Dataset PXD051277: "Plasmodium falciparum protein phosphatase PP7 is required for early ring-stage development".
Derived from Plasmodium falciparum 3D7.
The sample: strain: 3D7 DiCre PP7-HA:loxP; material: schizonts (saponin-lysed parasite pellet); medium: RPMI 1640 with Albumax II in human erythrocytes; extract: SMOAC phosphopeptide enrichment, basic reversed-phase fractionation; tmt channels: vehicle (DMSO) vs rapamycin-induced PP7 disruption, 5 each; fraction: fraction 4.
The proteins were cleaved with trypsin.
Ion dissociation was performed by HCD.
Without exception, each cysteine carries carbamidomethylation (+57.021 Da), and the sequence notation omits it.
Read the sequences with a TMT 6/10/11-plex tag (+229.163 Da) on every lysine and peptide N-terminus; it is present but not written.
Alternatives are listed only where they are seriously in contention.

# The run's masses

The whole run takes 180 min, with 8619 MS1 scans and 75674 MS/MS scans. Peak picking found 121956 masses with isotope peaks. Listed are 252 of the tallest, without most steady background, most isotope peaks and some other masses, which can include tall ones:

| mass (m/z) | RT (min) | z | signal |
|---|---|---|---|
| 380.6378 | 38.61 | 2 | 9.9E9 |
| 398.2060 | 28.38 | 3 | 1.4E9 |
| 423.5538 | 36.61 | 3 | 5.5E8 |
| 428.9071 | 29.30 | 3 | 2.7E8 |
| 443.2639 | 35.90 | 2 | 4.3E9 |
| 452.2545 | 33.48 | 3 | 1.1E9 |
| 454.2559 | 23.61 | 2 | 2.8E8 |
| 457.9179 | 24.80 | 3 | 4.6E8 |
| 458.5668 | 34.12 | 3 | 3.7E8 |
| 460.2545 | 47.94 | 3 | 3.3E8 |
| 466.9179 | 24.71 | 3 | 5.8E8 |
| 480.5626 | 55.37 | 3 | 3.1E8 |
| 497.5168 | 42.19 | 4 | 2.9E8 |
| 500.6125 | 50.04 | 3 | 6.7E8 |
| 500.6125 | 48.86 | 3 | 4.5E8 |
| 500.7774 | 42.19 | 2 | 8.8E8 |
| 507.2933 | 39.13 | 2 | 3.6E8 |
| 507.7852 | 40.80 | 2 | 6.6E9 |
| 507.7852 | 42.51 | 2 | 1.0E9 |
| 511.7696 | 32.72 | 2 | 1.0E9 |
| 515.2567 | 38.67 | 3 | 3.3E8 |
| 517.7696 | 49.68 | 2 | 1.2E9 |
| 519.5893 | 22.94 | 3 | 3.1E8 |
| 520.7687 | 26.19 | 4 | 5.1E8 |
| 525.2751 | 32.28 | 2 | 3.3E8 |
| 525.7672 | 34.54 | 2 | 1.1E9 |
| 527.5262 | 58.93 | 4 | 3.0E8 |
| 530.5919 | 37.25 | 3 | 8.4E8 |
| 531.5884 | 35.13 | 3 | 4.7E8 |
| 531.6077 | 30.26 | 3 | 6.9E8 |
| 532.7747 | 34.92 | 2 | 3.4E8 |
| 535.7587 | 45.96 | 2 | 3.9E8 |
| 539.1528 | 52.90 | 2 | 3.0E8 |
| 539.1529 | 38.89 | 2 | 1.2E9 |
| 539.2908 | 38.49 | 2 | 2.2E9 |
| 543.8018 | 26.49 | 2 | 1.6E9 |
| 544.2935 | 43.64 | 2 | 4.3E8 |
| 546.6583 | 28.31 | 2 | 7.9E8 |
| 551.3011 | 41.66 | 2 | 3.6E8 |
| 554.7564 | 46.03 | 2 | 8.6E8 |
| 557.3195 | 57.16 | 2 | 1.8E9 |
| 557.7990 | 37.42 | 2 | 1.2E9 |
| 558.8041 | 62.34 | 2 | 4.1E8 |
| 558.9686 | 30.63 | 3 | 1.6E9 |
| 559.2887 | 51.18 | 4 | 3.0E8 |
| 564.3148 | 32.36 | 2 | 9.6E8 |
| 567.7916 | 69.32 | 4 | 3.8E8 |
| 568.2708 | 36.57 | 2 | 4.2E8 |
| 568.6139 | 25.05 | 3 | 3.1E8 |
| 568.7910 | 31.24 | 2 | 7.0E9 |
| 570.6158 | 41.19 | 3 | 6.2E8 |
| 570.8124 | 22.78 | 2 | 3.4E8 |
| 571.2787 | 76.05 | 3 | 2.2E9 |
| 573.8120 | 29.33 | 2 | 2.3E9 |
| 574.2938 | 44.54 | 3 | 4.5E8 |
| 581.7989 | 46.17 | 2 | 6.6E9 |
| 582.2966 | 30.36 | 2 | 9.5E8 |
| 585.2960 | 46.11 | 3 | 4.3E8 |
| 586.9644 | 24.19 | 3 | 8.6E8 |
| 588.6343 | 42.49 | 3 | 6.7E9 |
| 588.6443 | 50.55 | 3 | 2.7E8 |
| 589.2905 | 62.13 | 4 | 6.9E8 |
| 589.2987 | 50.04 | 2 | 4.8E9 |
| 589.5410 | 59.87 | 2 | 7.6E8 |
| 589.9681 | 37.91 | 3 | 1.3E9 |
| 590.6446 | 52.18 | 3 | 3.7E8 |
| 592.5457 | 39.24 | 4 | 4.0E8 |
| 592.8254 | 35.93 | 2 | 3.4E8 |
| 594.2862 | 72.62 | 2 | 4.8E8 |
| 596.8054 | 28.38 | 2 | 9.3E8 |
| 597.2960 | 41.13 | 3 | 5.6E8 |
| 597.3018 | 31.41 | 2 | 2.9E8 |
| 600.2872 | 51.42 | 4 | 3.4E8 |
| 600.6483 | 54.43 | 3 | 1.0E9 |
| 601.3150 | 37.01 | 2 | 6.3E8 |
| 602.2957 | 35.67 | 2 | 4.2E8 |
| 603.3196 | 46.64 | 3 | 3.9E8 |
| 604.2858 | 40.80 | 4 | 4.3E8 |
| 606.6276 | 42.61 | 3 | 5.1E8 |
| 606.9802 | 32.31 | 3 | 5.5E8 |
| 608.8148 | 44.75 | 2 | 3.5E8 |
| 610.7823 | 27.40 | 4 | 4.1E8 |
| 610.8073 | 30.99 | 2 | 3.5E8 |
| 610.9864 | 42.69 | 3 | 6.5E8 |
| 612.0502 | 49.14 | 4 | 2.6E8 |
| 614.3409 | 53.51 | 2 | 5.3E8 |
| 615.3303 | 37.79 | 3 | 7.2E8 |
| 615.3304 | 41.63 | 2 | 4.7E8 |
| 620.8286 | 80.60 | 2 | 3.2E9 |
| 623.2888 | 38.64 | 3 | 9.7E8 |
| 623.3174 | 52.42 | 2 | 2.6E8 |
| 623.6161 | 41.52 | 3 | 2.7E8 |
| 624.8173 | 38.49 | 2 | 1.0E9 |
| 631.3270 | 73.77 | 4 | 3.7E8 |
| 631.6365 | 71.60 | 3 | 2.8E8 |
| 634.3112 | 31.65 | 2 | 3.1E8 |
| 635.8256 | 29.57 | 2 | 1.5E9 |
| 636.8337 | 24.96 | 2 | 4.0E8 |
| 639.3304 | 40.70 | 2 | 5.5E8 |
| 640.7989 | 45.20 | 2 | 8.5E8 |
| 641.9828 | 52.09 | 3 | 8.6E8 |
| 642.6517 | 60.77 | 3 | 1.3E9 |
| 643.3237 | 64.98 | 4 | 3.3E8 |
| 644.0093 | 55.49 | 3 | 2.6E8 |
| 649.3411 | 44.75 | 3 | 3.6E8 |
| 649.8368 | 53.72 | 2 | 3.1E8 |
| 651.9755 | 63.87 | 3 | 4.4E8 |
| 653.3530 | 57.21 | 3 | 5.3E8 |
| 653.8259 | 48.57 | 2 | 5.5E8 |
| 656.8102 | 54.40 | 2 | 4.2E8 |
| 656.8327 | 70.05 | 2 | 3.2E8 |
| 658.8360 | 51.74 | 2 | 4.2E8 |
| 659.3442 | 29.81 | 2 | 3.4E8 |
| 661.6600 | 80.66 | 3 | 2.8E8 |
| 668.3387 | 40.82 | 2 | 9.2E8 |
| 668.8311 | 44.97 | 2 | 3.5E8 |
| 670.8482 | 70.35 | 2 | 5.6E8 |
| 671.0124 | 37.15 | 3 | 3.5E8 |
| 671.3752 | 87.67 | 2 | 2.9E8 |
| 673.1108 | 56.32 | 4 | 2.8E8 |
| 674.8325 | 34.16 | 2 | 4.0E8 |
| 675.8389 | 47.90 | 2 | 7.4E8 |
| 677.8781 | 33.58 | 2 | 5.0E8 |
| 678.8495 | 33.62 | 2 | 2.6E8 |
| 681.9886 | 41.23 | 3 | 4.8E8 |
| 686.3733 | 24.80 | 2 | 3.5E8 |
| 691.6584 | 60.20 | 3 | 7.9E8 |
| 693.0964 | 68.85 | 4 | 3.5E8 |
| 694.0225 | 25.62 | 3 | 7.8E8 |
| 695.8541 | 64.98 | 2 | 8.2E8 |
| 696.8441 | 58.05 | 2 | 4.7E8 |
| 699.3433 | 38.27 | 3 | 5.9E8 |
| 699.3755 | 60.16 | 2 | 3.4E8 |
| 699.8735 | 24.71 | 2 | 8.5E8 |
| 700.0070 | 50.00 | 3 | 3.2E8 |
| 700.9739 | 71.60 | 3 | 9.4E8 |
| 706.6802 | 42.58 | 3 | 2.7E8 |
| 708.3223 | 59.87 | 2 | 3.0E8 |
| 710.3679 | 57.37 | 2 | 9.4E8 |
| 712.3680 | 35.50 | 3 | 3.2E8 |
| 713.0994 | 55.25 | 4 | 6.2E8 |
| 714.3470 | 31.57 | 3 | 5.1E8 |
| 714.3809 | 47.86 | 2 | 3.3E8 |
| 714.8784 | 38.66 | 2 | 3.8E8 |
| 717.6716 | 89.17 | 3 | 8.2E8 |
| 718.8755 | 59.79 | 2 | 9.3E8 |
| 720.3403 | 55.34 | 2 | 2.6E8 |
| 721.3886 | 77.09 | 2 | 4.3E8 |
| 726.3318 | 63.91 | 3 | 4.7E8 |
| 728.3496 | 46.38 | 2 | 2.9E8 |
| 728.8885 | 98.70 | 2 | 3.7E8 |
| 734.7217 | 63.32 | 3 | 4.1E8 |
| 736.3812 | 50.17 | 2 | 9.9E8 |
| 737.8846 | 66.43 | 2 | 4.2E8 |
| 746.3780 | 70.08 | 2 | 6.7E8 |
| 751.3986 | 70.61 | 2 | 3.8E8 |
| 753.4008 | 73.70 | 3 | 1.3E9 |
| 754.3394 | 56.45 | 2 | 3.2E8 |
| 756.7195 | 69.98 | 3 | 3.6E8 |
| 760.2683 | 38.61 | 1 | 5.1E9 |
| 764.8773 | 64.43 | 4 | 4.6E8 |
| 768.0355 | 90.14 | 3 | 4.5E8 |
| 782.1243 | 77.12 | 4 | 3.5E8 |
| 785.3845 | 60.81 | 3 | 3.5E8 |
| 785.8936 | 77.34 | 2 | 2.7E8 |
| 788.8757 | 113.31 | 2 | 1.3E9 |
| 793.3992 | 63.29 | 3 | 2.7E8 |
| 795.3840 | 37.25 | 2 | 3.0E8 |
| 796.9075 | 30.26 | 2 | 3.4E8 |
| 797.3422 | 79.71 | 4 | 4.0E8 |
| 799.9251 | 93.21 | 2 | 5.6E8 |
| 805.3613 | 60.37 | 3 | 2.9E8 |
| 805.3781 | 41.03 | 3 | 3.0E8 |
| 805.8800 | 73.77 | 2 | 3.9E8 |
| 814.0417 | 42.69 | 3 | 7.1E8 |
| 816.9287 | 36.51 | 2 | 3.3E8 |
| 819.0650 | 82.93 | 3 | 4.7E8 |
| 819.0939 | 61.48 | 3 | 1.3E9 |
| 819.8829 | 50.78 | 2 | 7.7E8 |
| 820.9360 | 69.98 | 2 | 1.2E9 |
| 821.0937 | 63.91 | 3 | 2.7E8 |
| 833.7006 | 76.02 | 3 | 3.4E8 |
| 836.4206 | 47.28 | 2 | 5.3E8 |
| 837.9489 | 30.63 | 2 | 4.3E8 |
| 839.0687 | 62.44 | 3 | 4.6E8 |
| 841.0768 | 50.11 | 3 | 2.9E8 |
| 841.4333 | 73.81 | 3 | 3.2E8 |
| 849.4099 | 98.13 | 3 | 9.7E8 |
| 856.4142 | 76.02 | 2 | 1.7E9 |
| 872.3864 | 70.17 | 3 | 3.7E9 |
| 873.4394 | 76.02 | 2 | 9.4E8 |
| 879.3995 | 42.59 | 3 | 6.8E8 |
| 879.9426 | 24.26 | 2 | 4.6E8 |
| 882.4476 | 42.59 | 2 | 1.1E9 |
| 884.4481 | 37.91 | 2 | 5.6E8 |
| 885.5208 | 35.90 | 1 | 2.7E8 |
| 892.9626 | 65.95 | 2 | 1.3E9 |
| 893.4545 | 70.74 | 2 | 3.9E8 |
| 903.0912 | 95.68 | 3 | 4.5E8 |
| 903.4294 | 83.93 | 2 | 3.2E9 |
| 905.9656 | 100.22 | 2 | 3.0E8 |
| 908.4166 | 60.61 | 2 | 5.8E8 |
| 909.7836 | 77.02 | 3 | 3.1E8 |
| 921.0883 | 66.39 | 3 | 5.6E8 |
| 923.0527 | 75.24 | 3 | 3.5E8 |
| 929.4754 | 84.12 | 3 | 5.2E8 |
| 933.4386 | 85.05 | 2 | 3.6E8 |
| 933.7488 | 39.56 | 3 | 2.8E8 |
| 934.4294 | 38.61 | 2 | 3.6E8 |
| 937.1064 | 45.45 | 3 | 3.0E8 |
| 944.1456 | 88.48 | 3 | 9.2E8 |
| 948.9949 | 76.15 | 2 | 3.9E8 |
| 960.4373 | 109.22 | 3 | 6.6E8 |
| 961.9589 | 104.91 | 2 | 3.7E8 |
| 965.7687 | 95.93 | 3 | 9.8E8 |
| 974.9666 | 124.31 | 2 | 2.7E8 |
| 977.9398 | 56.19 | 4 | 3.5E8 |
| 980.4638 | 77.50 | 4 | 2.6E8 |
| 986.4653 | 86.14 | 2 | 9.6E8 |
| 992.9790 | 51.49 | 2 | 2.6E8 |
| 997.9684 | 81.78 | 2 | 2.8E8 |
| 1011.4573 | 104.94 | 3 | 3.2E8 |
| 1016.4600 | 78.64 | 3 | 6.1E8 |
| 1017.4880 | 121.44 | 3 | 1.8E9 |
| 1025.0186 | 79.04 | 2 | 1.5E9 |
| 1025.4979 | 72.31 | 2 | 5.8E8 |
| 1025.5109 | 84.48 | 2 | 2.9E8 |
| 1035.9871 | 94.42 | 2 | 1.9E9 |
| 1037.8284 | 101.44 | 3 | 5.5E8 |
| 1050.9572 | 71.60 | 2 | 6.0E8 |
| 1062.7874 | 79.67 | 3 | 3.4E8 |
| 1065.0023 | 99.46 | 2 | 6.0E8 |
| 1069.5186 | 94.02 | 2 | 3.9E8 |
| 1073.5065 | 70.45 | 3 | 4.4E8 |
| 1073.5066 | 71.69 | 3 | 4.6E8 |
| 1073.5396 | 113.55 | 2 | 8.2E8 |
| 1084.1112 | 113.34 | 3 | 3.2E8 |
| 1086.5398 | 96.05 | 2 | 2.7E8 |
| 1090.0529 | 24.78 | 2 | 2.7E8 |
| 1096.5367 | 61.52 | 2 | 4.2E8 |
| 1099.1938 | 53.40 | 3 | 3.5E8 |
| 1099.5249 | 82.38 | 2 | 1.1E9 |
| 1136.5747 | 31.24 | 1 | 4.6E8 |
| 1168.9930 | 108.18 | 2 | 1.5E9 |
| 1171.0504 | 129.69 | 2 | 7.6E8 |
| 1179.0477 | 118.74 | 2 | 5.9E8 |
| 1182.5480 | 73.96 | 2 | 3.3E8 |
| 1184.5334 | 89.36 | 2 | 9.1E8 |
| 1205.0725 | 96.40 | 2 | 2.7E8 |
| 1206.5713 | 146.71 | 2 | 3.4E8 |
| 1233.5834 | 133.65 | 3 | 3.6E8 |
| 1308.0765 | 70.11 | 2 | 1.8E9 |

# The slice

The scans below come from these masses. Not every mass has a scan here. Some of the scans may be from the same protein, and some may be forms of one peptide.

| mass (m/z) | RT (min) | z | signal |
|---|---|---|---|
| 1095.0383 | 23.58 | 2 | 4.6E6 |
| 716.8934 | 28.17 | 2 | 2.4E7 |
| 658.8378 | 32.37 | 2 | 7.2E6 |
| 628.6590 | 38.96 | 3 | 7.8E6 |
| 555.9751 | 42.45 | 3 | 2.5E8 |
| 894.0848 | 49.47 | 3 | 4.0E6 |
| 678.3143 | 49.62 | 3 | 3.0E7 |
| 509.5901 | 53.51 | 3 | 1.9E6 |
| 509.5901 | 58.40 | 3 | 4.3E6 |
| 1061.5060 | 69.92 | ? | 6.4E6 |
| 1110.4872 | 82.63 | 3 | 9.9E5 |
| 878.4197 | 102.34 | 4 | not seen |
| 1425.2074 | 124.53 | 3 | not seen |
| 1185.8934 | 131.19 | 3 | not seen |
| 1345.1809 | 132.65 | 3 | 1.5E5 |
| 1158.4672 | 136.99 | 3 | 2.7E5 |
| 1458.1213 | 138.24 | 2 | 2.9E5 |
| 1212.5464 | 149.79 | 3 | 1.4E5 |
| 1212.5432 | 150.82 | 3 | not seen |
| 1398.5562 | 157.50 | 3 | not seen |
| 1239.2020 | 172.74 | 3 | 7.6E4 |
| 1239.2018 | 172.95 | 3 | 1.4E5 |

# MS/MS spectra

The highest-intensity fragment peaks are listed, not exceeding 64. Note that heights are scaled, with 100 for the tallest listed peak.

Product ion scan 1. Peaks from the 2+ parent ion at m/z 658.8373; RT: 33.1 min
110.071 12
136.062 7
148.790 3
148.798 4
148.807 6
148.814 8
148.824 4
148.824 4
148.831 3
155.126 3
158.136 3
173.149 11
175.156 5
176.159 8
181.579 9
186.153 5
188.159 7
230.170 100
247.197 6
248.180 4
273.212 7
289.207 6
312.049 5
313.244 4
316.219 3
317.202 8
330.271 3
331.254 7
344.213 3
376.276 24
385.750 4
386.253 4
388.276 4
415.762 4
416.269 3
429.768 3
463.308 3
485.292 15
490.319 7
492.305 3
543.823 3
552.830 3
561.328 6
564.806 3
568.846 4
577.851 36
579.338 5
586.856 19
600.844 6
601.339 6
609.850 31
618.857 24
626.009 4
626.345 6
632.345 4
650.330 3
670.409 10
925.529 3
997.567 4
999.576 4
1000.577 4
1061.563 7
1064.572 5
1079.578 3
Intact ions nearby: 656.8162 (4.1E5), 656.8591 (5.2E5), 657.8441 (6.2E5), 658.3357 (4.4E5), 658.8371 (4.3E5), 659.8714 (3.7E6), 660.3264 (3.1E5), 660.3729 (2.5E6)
Matched peaks: 230.170: cleaved tag, 289.207: a1, 317.202: b1, 376.276: y1, 388.276: a2, 416.269: b2, 485.292: b3-H3PO4, 490.319: y2, 609.850: precursor-H3PO4++, 650.330: precursor-NH3++, 670.409: y4-CH4SO
Leading candidate: SVS(ph)PM(ox)NK - secure, 99%
Source protein: Ubiquitin carboxyl-terminal hydrolase MINDY, putative (PF3D7_1319100, A0A5K1K970)

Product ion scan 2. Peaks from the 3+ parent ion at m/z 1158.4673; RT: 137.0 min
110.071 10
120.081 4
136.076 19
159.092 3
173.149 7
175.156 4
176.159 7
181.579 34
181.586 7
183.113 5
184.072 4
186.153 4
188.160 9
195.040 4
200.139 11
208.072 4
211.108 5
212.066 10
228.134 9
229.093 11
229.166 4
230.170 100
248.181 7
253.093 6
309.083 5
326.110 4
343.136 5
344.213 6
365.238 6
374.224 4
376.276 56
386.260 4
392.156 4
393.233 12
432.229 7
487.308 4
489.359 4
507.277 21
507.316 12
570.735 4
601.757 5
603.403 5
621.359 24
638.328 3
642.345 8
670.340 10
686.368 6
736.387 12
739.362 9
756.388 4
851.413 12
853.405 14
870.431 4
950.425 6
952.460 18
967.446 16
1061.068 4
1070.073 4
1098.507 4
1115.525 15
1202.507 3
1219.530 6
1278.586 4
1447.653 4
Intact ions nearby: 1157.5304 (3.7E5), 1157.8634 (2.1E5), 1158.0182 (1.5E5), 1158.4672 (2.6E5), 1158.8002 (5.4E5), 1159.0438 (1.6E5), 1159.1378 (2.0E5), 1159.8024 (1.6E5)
Matched peaks: 136.076: imm(Y), 200.139: int(NI-CO), 228.134: int(NI), 229.093: int(NN), 230.170: cleaved tag, 343.136: int(NNN), 365.238: a1, 376.276: y1, 392.156: int(NNY), 393.233: b1, 507.277: b2, 507.316: y2, 621.359: y3, 642.345: a3, 670.340: b3, 736.387: y4, 739.362: b4-H3PO4, 851.413: y5, 853.405: b5-H3PO4, 952.460: y6, 967.446: b6-H3PO4, 1098.507: y7-NH3, 1115.525: y7, 1278.586: y8
Leading candidate: YNYS(ph)NNS(ph)S(ph)NININNNYYTDDNMK - probable, 95%
Source protein: C2 domain-containing protein (PF3D7_1110100, A0A143ZYA8)

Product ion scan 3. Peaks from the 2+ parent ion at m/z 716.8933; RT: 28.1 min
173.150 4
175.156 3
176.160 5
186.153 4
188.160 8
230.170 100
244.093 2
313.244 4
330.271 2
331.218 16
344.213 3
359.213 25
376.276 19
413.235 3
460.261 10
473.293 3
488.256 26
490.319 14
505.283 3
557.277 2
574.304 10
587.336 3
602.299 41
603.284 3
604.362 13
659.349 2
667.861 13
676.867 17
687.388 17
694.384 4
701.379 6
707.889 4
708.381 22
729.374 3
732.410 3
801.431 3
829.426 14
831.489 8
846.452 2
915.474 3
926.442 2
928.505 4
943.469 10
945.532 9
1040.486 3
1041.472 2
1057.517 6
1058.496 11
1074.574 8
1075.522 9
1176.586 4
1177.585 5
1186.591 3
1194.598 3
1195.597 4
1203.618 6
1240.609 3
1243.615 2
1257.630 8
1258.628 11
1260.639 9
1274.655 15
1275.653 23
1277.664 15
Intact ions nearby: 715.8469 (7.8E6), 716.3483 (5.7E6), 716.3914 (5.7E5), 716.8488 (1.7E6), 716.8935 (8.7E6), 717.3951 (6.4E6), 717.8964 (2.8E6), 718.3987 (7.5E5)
Matched peaks: 230.170: cleaved tag, 244.093: int(EN), 331.218: a1, 359.213: b1, 376.276: y1, 460.261: a2, 473.293: y2-NH3, 488.256: b2, 490.319: y2, 574.304: a3, 587.336: y3-NH3, 602.299: b3, 604.362: y3, 701.379: y4-NH3, 707.889: precursor-H2O++, 708.381: precursor-NH3++, 801.431: a5, 829.426: b5, 831.489: y5, 915.474: a6, 926.442: b6-NH3, 928.505: y6-NH3, 943.469: b6, 945.532: y6, 1040.486: b7-NH3, 1057.517: b7, 1074.574: y7
Leading candidate: EENINNNK - secure, 99%
Source protein: C2 domain-containing protein (PF3D7_1110100, A0A143ZYA8)

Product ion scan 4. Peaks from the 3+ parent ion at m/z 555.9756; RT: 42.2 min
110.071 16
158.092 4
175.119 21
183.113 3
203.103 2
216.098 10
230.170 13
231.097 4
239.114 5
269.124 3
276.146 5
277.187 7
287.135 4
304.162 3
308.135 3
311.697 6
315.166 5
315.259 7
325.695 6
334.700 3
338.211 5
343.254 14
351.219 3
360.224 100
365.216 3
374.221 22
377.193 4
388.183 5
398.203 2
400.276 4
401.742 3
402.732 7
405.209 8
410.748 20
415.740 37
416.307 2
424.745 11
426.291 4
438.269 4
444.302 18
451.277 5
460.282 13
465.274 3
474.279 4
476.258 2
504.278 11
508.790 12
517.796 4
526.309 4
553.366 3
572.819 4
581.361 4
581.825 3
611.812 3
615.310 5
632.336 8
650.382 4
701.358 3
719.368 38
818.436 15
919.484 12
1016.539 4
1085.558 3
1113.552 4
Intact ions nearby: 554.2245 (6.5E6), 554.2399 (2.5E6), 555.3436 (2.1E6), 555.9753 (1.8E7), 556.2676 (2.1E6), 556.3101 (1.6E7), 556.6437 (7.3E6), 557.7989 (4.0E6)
Matched peaks: no ion series assigned
Leading candidate: no reliable match

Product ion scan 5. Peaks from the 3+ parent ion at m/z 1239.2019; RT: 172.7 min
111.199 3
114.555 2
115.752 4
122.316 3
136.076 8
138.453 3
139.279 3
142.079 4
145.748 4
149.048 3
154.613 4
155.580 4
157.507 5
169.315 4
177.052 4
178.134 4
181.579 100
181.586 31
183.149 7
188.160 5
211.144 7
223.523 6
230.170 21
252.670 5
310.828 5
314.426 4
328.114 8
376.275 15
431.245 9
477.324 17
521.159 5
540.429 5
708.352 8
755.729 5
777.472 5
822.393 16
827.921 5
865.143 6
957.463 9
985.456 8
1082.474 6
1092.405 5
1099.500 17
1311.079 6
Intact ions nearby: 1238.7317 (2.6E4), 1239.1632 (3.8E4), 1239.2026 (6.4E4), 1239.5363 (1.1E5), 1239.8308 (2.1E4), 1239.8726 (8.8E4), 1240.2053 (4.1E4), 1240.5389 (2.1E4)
Matched peaks: 136.076: imm(Y), 230.170: cleaved tag, 328.114: int(PDD), 376.275: y1, 431.245: b2, 477.324: y2, 708.352: b4, 822.393: b5, 957.463: a6, 985.456: b6, 1082.474: b7-NH3, 1099.500: b7
Leading candidate: NSYNNYNVPIFPDDLDQT(ph)S(ph)EDNT(ph)ITK - favoured, 65%; other - outside chance, 35%
Source protein: Ubiquitin carboxyl-terminal hydrolase MINDY, putative (PF3D7_1319100, A0A5K1K970), if the peptide is right

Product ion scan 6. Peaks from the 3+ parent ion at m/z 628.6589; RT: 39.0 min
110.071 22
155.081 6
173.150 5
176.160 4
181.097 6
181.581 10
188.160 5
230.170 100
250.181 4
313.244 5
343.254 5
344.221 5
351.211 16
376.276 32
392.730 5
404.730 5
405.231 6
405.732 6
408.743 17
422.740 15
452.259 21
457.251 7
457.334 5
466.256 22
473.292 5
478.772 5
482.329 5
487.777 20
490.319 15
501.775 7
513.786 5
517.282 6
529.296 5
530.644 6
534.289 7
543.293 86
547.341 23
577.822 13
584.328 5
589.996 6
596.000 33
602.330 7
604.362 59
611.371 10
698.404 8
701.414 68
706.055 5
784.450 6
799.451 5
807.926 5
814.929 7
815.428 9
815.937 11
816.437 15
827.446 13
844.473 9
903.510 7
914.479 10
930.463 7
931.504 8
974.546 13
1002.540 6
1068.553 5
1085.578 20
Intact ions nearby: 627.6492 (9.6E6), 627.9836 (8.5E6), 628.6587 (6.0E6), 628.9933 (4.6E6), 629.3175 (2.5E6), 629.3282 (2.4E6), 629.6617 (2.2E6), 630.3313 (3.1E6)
Matched peaks: 155.081: int(PG), 230.170: cleaved tag, 250.181: b2++, 343.254: b1, 351.211: y5++, 376.276: y1, 392.730: y6-H3PO4++, 422.740: b5++, 457.251: b6-H2O++, 466.256: b6++, 473.292: y2-NH3, 482.329: b2-NH3, 490.319: y2, 501.775: b7++, 543.293: b8-H3PO4++, 547.341: y3, 596.000: precursor-H3PO4+++, 604.362: y4, 611.371: b3-NH3, 698.404: b4-NH3, 701.414: y5, 784.450: y6-H3PO4, 827.446: b5-NH3, 844.473: b5, 903.510: a6, 914.479: b6-NH3, 931.504: b6, 974.546: a7, 1002.540: b7, 1085.578: b8-H3PO4
Leading candidate: LRESESAT(ph)PGGNK - secure, 99%
Source protein: Uncharacterized protein (PF3D7_0515400, C0H4E0)

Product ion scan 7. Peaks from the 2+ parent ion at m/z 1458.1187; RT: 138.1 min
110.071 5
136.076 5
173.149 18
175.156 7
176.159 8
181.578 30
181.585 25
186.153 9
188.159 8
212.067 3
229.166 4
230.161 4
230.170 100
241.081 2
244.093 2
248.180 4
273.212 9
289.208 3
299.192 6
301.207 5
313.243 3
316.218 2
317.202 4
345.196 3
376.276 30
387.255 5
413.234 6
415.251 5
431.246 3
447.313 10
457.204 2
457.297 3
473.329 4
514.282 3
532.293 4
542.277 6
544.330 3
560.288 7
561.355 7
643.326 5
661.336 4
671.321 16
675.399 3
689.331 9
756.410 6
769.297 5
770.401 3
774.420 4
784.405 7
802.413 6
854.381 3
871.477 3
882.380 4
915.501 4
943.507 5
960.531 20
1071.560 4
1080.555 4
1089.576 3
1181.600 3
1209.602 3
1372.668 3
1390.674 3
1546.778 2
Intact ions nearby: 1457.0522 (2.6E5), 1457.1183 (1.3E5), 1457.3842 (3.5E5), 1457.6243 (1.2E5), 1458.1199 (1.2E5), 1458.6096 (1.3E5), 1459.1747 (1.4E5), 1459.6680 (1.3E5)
Matched peaks: no ion series assigned
Leading candidate: no reliable match

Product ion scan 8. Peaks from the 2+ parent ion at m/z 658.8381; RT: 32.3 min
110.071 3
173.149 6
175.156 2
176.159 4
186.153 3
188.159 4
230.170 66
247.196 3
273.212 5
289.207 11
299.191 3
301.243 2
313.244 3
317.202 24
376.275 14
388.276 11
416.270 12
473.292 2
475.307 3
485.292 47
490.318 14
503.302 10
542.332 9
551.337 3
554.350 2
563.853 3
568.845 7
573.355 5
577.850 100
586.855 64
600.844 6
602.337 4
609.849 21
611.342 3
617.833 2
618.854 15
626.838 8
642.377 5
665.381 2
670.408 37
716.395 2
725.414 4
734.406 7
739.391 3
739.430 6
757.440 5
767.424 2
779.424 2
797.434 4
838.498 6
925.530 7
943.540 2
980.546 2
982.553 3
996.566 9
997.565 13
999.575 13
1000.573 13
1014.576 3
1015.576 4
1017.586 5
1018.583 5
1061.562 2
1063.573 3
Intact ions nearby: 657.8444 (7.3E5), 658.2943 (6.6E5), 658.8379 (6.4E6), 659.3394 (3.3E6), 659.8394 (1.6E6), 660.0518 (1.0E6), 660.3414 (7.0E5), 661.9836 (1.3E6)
Same precursor as scan 1. Shared peaks include that scan's b1, b2, y1 and y2.
Matched peaks: 230.170: cleaved tag, 289.207: a1, 317.202: b1, 376.275: y1, 388.276: a2, 416.270: b2, 473.292: y2-NH3, 485.292: b3-H3PO4, 490.318: y2, 573.355: y3-CH4SO, 609.849: precursor-H3PO4++, 626.838: precursor-CH4SO++, 670.408: y4-CH4SO, 716.395: y4-H2O, 734.406: y4
Leading candidate: SVS(ph)PM(ox)NK - secure, 99%
Source protein: Ubiquitin carboxyl-terminal hydrolase MINDY, putative (PF3D7_1319100, A0A5K1K970)

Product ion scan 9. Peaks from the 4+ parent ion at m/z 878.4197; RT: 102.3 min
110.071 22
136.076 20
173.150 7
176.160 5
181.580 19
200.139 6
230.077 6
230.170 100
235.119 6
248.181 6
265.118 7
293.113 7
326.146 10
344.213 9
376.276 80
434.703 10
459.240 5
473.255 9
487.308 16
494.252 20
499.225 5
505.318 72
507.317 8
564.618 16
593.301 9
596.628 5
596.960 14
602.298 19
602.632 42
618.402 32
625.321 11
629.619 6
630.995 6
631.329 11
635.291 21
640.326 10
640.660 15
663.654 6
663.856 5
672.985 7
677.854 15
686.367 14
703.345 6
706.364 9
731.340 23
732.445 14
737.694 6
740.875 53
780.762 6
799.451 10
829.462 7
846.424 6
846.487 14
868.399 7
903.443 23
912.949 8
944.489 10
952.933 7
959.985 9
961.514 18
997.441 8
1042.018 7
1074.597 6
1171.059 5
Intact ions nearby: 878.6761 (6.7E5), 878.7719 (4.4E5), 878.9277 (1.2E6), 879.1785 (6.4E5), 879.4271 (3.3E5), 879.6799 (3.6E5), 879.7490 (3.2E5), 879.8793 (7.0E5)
Matched peaks: no ion series assigned
Leading candidate: no reliable match

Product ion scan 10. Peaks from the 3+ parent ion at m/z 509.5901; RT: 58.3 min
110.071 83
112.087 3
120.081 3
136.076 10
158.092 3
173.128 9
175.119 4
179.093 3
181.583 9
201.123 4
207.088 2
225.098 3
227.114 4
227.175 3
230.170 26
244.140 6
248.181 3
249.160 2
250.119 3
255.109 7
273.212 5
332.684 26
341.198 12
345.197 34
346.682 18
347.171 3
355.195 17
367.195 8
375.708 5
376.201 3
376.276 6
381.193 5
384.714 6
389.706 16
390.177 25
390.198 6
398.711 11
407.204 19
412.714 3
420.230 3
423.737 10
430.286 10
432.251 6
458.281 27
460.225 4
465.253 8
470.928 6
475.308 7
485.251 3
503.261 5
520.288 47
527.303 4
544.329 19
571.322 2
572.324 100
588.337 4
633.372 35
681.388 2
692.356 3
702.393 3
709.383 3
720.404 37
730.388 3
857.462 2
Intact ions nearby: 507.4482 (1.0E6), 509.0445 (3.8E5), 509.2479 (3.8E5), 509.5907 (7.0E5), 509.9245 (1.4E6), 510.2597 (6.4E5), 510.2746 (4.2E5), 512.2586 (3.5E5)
Matched peaks: 110.071: imm(H), 112.087: imm(R-NH3), 136.076: imm(Y), 158.092: y1-NH3, 173.128: int(SI-CO), 175.119: y1, 201.123: int(SI), 207.088: int(HS-H2O), 225.098: int(HS), 227.175: int(II), 230.170: cleaved tag, 244.140: y2-H3PO4, 345.197: b1, 346.682: b4-NH3++, 355.195: b4++, 389.706: b5-H2O++, 390.198: b5-NH3++, 398.711: b5++, 407.204: y3-H3PO4, 430.286: a2, 458.281: b2, 520.288: y4-H3PO4, 544.329: a3, 572.324: b3, 633.372: y5-H3PO4, 681.388: a4, 692.356: b4-NH3, 709.383: b4, 720.404: y6-H3PO4, 857.462: y7-H3PO4
Leading candidate: DLNHSIIYS(ph)R - probable, 95%
Source protein: Ubiquitin carboxyl-terminal hydrolase MINDY, putative (PF3D7_1319100, A0A5K1K970)

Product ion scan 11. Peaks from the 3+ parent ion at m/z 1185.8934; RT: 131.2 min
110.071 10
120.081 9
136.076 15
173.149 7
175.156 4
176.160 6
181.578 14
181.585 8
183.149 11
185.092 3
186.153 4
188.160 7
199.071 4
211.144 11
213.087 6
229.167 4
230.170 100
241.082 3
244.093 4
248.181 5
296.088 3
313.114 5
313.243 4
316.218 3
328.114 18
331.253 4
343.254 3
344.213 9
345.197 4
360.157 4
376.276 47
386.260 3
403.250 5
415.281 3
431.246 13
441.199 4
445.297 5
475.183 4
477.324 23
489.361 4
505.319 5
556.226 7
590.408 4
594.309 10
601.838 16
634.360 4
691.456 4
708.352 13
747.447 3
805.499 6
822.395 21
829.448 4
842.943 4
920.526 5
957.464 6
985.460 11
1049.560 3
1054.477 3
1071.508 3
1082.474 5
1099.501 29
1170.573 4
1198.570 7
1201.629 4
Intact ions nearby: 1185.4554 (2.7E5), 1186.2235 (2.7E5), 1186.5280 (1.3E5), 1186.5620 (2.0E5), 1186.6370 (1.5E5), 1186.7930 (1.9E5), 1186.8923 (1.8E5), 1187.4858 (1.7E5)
Matched peaks: 120.081: imm(F), 136.076: imm(Y), 183.149: int(PI-CO), 185.092: int(PD-CO), 211.144: int(PI), 213.087: int(PD), 230.170: cleaved tag, 244.093: int(DQ), 316.218: a1, 328.114: int(PDD), 344.213: b1, 360.157: int(FPD), 376.276: y1, 403.250: y5++, 431.246: b2, 441.199: int(PDDL), 475.183: int(FPDD), 477.324: y2, 556.226: int(PDDLD), 590.408: y3, 594.309: b3, 691.456: y4, 708.352: b4, 805.499: y5, 822.395: b5, 920.526: y6, 957.464: a6, 985.460: b6, 1049.560: y7, 1071.508: a7, 1082.474: b7-NH3, 1099.501: b7, 1170.573: a8, 1198.570: b8
Leading candidate: NSYNNYNVPIFPDDLDQTS(ph)EDNTITK - uncertain, 55%; NSYNNYNVPIFPDDLDQT(ph)SEDNTITK - uncertain, 45%
Source protein: Ubiquitin carboxyl-terminal hydrolase MINDY, putative (PF3D7_1319100, A0A5K1K970)

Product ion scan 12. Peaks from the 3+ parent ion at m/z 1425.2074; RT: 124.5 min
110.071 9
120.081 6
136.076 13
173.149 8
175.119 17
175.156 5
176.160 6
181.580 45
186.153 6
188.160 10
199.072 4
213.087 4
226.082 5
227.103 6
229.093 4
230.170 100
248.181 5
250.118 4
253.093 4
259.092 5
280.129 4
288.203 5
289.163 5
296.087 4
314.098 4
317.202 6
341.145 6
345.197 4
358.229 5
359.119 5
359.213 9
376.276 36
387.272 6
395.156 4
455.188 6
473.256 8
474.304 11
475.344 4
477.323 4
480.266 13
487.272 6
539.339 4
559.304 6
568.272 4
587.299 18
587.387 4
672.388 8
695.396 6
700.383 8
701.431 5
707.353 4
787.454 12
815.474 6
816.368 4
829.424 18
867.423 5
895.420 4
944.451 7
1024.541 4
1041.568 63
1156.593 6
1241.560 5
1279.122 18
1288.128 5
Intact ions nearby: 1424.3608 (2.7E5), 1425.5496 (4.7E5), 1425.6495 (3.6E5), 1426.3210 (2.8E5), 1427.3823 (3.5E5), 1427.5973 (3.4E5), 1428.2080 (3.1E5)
Matched peaks: 136.076: imm(Y), 175.119: y1, 230.170: cleaved tag, 288.203: y2, 341.145: int(PEN), 359.119: int(DEN), 359.213: b1, 387.272: y3, 455.188: int(PENN), 473.256: b2, 474.304: y4, 559.304: a3, 568.272: int(PENNL), 587.299: b3, 587.387: y5, 672.388: a4, 700.383: b4, 701.431: y6, 815.474: y7, 829.424: b5, 944.451: b6, 1024.541: y9-NH3, 1041.568: y9, 1156.593: y10, 1241.560: b9-H3PO4
Leading candidate: ENNLEDS(ph)NNDDS(ph)S(ph)ALNYT(ph)DDENVDPENNLSVIR - outside chance, 30%; ENNLEDS(ph)NNDDS(ph)SALNY(ph)T(ph)DDENVDPENNLSVIR - outside chance, 20%; ENNLEDS(ph)NNDDSS(ph)ALNY(ph)T(ph)DDENVDPENNLSVIR - outside chance, 20%; ENNLEDS(ph)NNDDS(ph)S(ph)ALNY(ph)TDDENVDPENNLSVIR - outside chance, 20%
Source protein: C2 domain-containing protein (PF3D7_1110100, A0A143ZYA8)

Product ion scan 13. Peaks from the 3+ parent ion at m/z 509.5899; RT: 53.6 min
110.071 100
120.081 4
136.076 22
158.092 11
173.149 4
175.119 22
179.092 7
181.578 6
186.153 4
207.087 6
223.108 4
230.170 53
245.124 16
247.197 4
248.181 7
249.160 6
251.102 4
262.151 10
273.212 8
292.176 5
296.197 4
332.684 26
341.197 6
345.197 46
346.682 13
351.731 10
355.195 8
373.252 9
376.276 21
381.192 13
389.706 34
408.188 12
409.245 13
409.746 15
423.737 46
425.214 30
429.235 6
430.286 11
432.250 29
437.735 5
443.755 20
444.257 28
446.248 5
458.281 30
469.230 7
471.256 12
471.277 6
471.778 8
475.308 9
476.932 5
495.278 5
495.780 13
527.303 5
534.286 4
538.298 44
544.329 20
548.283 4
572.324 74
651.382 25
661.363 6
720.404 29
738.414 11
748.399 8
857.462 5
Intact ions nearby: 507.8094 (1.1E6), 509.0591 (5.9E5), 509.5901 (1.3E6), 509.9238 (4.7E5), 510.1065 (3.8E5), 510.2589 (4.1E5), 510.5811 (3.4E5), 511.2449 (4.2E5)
The same precursor as scan 10, but 5 min earlier. A modification may sit on another residue here, which would move the fragments between the two sites. Recurring here: that scan's b1, b2, b3, b4++ and y1.
Matched peaks: 110.071: imm(H), 136.076: imm(Y), 158.092: y1-NH3, 175.119: y1, 223.108: int(YS-CO), 230.170: cleaved tag, 245.124: y2-NH3, 251.102: int(YS), 262.151: y2, 345.197: b1, 346.682: b4-NH3++, 355.195: b4++, 389.706: b5-H3PO4++, 408.188: y3-NH3, 425.214: y3, 429.235: y7-H3PO4++, 430.286: a2, 446.248: b6-H3PO4++, 458.281: b2, 476.932: precursor-H3PO4+++, 538.298: y4, 544.329: a3, 572.324: b3, 651.382: y5, 720.404: y6-H3PO4, 857.462: y7-H3PO4
Leading candidate: DLNHS(ph)IIYSR - secure, 99%
Source protein: Ubiquitin carboxyl-terminal hydrolase MINDY, putative (PF3D7_1319100, A0A5K1K970)

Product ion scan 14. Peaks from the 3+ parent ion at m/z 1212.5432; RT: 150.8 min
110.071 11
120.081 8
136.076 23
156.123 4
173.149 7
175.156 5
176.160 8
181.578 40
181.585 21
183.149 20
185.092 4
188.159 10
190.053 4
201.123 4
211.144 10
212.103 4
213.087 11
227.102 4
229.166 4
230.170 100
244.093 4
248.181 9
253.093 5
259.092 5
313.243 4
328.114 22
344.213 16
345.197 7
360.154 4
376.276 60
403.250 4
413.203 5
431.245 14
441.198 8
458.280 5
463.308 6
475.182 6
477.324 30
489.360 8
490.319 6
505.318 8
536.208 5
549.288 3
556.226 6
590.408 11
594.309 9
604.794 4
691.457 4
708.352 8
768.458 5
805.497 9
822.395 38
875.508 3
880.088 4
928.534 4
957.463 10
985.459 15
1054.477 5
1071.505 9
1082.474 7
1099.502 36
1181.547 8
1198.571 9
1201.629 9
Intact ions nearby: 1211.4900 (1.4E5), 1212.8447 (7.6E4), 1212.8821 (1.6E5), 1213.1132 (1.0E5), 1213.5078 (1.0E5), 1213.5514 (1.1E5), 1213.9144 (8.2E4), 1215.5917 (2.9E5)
Matched peaks: 120.081: imm(F), 136.076: imm(Y), 183.149: int(PI-CO), 185.092: int(PD-CO), 211.144: int(PI), 213.087: int(PD), 230.170: cleaved tag, 244.093: int(DQ), 328.114: int(PDD), 344.213: b1, 360.154: int(FPD), 376.276: y1, 403.250: y5++, 431.245: b2, 441.198: int(PDDL), 475.182: int(FPDD), 477.324: y2, 556.226: int(PDDLD), 590.408: y3, 594.309: b3, 691.457: y4, 708.352: b4, 805.497: y5, 822.395: b5, 957.463: a6, 985.459: b6, 1071.505: a7, 1082.474: b7-NH3, 1099.502: b7, 1181.547: b8-NH3, 1198.571: b8
Leading candidate: NSYNNYNVPIFPDDLDQT(ph)S(ph)EDNTITK - secure, 98%
Source protein: Ubiquitin carboxyl-terminal hydrolase MINDY, putative (PF3D7_1319100, A0A5K1K970)

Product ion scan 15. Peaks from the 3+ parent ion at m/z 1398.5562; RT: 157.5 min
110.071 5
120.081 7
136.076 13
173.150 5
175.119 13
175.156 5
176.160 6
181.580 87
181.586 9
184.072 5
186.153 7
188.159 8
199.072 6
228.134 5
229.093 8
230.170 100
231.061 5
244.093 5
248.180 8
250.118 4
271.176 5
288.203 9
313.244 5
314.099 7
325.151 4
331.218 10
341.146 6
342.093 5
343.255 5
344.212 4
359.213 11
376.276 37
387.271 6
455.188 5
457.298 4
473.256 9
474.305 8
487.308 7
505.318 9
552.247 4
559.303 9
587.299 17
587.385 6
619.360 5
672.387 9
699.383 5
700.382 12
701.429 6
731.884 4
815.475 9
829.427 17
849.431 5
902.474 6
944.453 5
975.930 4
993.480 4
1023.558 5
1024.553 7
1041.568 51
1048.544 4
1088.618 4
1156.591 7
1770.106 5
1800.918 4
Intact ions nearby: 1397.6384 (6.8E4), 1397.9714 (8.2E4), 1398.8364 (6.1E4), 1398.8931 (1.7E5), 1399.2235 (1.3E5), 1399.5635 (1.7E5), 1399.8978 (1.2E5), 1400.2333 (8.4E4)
Matched peaks: 136.076: imm(Y), 175.119: y1, 230.170: cleaved tag, 271.176: y2-NH3, 288.203: y2, 331.218: a1, 341.146: int(PEN), 359.213: b1, 387.271: y3, 455.188: int(PENN), 473.256: b2, 474.305: y4, 559.303: a3, 587.299: b3, 587.385: y5, 672.387: a4, 700.382: b4, 701.429: y6, 815.475: y7, 829.427: b5, 944.453: b6, 1023.558: y9-H2O, 1024.553: y9-H2O 13C, 1041.568: y9, 1156.591: y10
Leading candidate: ENNLEDS(ph)NNDDS(ph)S(ph)ALNYTDDENVDPENNLSVIR - outside chance, 20%; ENNLEDS(ph)NNDDS(ph)SALNYT(ph)DDENVDPENNLSVIR - outside chance, 15%; ENNLEDS(ph)NNDDSS(ph)ALNYT(ph)DDENVDPENNLSVIR - outside chance, 15%; ENNLEDS(ph)NNDDS(ph)SALNY(ph)TDDENVDPENNLSVIR - outside chance, 10%; other - uncertain, 40%
Source protein: C2 domain-containing protein (PF3D7_1110100, A0A143ZYA8), if the peptide is right

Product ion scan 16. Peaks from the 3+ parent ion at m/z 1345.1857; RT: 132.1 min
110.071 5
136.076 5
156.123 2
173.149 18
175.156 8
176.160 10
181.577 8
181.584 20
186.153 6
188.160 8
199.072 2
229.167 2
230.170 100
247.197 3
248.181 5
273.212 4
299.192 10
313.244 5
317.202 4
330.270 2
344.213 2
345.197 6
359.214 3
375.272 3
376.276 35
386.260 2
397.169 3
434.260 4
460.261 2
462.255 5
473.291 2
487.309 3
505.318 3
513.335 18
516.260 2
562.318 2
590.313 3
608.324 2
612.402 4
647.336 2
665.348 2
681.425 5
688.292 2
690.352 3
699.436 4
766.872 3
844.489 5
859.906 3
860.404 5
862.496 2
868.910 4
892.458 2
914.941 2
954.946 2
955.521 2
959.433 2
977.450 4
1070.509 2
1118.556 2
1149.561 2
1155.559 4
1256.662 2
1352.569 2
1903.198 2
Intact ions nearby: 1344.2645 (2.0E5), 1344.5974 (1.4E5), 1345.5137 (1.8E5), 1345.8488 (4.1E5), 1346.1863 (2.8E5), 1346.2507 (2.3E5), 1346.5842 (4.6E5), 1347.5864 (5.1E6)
Matched peaks: no ion series assigned
Leading candidate: none found

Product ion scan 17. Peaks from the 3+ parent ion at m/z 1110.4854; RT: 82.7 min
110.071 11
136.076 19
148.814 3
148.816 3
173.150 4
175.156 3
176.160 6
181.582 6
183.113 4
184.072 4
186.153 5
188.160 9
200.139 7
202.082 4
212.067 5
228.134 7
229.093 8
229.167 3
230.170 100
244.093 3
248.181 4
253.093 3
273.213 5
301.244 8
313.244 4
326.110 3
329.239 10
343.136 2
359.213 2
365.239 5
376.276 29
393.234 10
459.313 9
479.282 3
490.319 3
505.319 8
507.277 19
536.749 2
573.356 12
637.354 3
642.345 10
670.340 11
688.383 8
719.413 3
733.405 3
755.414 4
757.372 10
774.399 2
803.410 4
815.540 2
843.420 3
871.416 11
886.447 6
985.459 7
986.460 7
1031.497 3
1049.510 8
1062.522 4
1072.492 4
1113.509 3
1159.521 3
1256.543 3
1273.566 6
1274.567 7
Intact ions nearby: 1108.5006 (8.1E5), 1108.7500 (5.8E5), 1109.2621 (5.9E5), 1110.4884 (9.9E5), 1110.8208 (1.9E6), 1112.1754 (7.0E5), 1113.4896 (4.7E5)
Against scan 2, this peptide measures about 143.95 Da lighter. Recurring here: that scan's b1, b2, b3 and y1.
Matched peaks: 136.076: imm(Y), 230.170: cleaved tag, 343.136: int(NNN), 365.239: a1, 376.276: y1, 393.234: b1, 459.313: y2-CH4SO, 479.282: a2, 507.277: b2, 573.356: y3-CH4SO, 637.354: y3, 642.345: a3, 670.340: b3, 688.383: y4-CH4SO, 757.372: b4, 803.410: y5-CH4SO, 843.420: a5, 871.416: b5, 985.459: b6, 986.460: b6 13C, 1072.492: b7, 1113.509: y7-H3PO4, 1159.521: b8, 1256.543: b9-NH3, 1273.566: b9, 1274.567: b9 13C
Leading candidate: YNYSNNSSNININNNYYT(ph)DDNM(ox)K - favoured, 75%; YNYSNNSSNININNNY(ph)YTDDNM(ox)K - outside chance, 20%; YNYSNNSSNININNNYY(ph)TDDNM(ox)K - outside chance, 5%
Source protein: C2 domain-containing protein (PF3D7_1110100, A0A143ZYA8)

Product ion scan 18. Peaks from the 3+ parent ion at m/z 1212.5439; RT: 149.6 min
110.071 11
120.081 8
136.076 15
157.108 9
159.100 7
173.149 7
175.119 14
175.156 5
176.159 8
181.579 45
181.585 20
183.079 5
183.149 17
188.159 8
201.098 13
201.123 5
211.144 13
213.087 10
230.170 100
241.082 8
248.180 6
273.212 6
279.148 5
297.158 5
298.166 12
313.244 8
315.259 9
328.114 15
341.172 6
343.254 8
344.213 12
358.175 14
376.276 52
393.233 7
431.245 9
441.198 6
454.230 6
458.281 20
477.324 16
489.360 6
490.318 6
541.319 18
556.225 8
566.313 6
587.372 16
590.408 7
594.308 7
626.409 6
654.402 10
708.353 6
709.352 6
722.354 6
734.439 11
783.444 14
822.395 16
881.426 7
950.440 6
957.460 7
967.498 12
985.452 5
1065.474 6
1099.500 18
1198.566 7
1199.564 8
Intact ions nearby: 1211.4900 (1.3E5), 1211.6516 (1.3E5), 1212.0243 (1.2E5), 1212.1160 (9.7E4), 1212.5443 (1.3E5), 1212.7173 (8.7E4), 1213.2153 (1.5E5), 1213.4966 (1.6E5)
Matched peaks: 120.081: imm(F), 136.076: imm(Y), 230.170: cleaved tag, 328.114: int(PDD), 344.213: b1, 376.276: y1, 431.245: b2, 441.198: int(PDDL), 477.324: y2, 556.225: int(PDDLD), 566.313: a3, 590.408: y3, 594.308: b3, 708.353: b4, 822.395: b5, 957.460: a6, 985.452: b6, 1065.474: y16-H3PO4++, 1099.500: b7, 1198.566: b8, 1199.564: b8 13C
Leading candidate: NSYNNYNVPIFPDDLDQT(ph)S(ph)EDNTITK - outside chance, 35%; NSYNNYNVPIFPDDLDQTS(ph)EDNT(ph)ITK - outside chance, 35%; NSYNNYNVPIFPDDLDQT(ph)SEDNT(ph)ITK - outside chance, 20%
Source protein: Ubiquitin carboxyl-terminal hydrolase MINDY, putative (PF3D7_1319100, A0A5K1K970)

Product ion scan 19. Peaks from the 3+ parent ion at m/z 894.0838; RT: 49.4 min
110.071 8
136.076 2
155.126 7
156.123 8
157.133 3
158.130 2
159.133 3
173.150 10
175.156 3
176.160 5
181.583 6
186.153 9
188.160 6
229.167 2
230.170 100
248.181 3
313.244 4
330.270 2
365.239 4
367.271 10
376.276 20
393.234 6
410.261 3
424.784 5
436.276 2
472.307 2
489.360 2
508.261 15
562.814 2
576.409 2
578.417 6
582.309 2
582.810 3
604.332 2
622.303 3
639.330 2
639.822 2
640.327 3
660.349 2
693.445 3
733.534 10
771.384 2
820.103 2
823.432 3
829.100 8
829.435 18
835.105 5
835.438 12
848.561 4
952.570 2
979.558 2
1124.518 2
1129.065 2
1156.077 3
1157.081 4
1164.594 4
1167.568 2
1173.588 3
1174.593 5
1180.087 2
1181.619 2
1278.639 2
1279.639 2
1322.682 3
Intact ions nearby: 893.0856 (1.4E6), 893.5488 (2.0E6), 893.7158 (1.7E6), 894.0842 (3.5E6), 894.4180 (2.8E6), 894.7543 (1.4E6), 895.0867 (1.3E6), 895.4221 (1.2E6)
Matched peaks: 136.076: imm(Y), 230.170: cleaved tag, 365.239: a1, 367.271: y2++, 376.276: y1, 393.234: b1, 424.784: y3++, 508.261: b2, 582.309: b6-H3PO4++, 582.810: b6-H3PO4++ 13C, 622.303: b3, 639.822: b7-H3PO4++, 733.534: y2, 848.561: y3, 979.558: b4, 1278.639: b7-H3PO4, 1279.639: b7-H3PO4 13C
Leading candidate: YDNKS(ph)DDT(ph)CDDKK - secure, 99%
Source protein: Uncharacterized protein (PF3D7_0515400, C0H4E0)

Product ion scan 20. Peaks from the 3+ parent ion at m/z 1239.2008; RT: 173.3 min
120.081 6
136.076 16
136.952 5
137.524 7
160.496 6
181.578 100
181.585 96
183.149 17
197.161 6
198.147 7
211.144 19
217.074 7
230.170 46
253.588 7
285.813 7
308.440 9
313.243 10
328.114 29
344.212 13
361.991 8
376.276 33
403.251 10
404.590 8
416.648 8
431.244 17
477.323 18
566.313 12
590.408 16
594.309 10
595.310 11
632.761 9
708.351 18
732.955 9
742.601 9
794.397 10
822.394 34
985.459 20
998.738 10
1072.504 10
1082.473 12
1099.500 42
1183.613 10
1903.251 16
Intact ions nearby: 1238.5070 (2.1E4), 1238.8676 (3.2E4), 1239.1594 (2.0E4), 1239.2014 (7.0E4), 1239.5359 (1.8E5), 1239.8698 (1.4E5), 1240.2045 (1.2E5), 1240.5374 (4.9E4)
Compared with scan 14, the neutral mass is about 79.97 Da heavier. The peaks in common include that scan's b3, b4, b5, b6, b7, y1, y2 and y3.
Matched peaks: 120.081: imm(F), 136.076: imm(Y), 230.170: cleaved tag, 328.114: int(PDD), 344.212: b1, 376.276: y1, 403.251: a2, 431.244: b2, 477.323: y2, 566.313: a3, 590.408: y3, 594.309: b3, 708.351: b4, 794.397: a5, 822.394: b5, 985.459: b6, 1082.473: b7-NH3, 1099.500: b7
Leading candidate: NSYNNYNVPIFPDDLDQT(ph)S(ph)EDNT(ph)ITK - favoured, 65%; other - outside chance, 35%
Source protein: Ubiquitin carboxyl-terminal hydrolase MINDY, putative (PF3D7_1319100, A0A5K1K970), if the peptide is right

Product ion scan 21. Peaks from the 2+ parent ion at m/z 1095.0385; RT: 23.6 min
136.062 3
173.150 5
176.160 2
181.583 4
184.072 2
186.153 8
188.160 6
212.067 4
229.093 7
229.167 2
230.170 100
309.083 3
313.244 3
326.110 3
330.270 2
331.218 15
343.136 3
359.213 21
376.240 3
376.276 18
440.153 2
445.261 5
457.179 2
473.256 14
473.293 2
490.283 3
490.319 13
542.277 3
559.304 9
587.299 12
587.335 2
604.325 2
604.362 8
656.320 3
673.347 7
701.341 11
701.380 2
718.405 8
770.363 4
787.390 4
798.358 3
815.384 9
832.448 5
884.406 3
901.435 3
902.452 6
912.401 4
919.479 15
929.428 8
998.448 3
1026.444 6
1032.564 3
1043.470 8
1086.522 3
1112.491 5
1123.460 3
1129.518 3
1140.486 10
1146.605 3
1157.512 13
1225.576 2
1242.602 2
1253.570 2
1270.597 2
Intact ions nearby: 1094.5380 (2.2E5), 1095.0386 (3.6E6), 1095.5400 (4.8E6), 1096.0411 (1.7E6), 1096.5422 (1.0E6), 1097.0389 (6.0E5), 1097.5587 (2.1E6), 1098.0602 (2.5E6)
Matched peaks: 229.093: int(NN), 230.170: cleaved tag, 331.218: a1, 343.136: int(NNN), 359.213: b1, 376.276: y1, 445.261: a2, 457.179: int(NNNN), 473.256: b2, 473.293: y2-NH3, 490.319: y2, 559.304: a3, 587.299: b3, 587.335: y3-NH3, 604.362: y3, 673.347: a4, 701.341: b4, 701.380: y4-NH3, 718.405: y4, 787.390: a5, 798.358: b5-NH3, 815.384: b5, 832.448: y5, 901.435: a6, 902.452: y6-NH3, 912.401: b6-NH3, 919.479: y6, 929.428: b6, 1026.444: b7-NH3, 1032.564: y7, 1043.470: b7, 1086.522: precursor-NH3++, 1129.518: a8, 1140.486: b8-NH3, 1146.605: y8, 1157.512: b8, 1242.602: a9, 1253.570: b9-NH3, 1270.597: b9
Leading candidate: ENNNNNNNISNNNNK - secure, 99%
Source protein: Uncharacterized protein (PF3D7_0515400, C0H4E0)

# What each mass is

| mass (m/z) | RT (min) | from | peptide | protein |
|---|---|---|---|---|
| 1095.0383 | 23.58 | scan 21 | ENNNNNNNISNNNNK | Uncharacterized protein (C0H4E0) |
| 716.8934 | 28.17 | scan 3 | EENINNNK | C2 domain-containing protein (A0A143ZYA8) |
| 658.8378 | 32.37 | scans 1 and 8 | SVS(ph)PM(ox)NK | Ubiquitin carboxyl-terminal hydrolase MINDY, putative (A0A5K1K970) |
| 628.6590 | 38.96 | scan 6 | LRESESAT(ph)PGGNK | Uncharacterized protein (C0H4E0) |
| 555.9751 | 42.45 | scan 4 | no label | - |
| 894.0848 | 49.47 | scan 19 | YDNKS(ph)DDT(ph)CDDKK | Uncharacterized protein (C0H4E0) |
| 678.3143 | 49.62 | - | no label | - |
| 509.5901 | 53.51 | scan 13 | DLNHS(ph)IIYSR | Ubiquitin carboxyl-terminal hydrolase MINDY, putative (A0A5K1K970) |
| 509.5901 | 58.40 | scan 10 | DLNHSIIYS(ph)R | Ubiquitin carboxyl-terminal hydrolase MINDY, putative (A0A5K1K970) |
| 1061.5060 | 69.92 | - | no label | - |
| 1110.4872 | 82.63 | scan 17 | YNYSNNSSNININNNYYT(ph)DDNM(ox)K (site uncertain) | C2 domain-containing protein (A0A143ZYA8) |
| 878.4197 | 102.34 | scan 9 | no label | - |
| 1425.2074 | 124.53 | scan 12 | ENNLEDS(ph)NNDDS(ph)S(ph)ALNYT(ph)DDENVDPENNLSVIR (site uncertain) | C2 domain-containing protein (A0A143ZYA8) |
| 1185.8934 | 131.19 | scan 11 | NSYNNYNVPIFPDDLDQTS(ph)EDNTITK (site uncertain) | Ubiquitin carboxyl-terminal hydrolase MINDY, putative (A0A5K1K970) |
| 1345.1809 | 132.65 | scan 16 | no label | - |
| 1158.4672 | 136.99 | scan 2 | YNYS(ph)NNS(ph)S(ph)NININNNYYTDDNMK | C2 domain-containing protein (A0A143ZYA8) |
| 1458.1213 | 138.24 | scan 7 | no label | - |
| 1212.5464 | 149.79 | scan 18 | NSYNNYNVPIFPDDLDQT(ph)S(ph)EDNTITK (site uncertain) | Ubiquitin carboxyl-terminal hydrolase MINDY, putative (A0A5K1K970) |
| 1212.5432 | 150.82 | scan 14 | NSYNNYNVPIFPDDLDQT(ph)S(ph)EDNTITK | Ubiquitin carboxyl-terminal hydrolase MINDY, putative (A0A5K1K970) |
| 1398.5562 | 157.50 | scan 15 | ENNLEDS(ph)NNDDS(ph)S(ph)ALNYTDDENVDPENNLSVIR (only a guess) | C2 domain-containing protein (A0A143ZYA8), if the peptide is right |
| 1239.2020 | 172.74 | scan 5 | NSYNNYNVPIFPDDLDQT(ph)S(ph)EDNT(ph)ITK (uncertain) | Ubiquitin carboxyl-terminal hydrolase MINDY, putative (A0A5K1K970), if the peptide is right |
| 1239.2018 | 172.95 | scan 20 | NSYNNYNVPIFPDDLDQT(ph)S(ph)EDNT(ph)ITK (uncertain) | Ubiquitin carboxyl-terminal hydrolase MINDY, putative (A0A5K1K970), if the peptide is right |

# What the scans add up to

- Scans 1, 8, 10, 11, 13, 14 and 18: 3 peptides of Ubiquitin carboxyl-terminal hydrolase MINDY, putative (PF3D7_1319100, A0A5K1K970). These scans cover residues 263-269, 365-390 and 760-769 of its 803 residues. Scans 5 and 20 may belong here too.
- Scans 2, 3, 12 and 17: 3 peptides of C2 domain-containing protein (PF3D7_1110100, A0A143ZYA8). These scans cover residues 253-260 and 682-737 of its 850 residues. Scan 15 may belong here too.
- Scans 6, 19 and 21: 3 peptides of Uncharacterized protein (PF3D7_0515400, C0H4E0). These scans cover residues 218-243 and 342-356 of its 761 residues.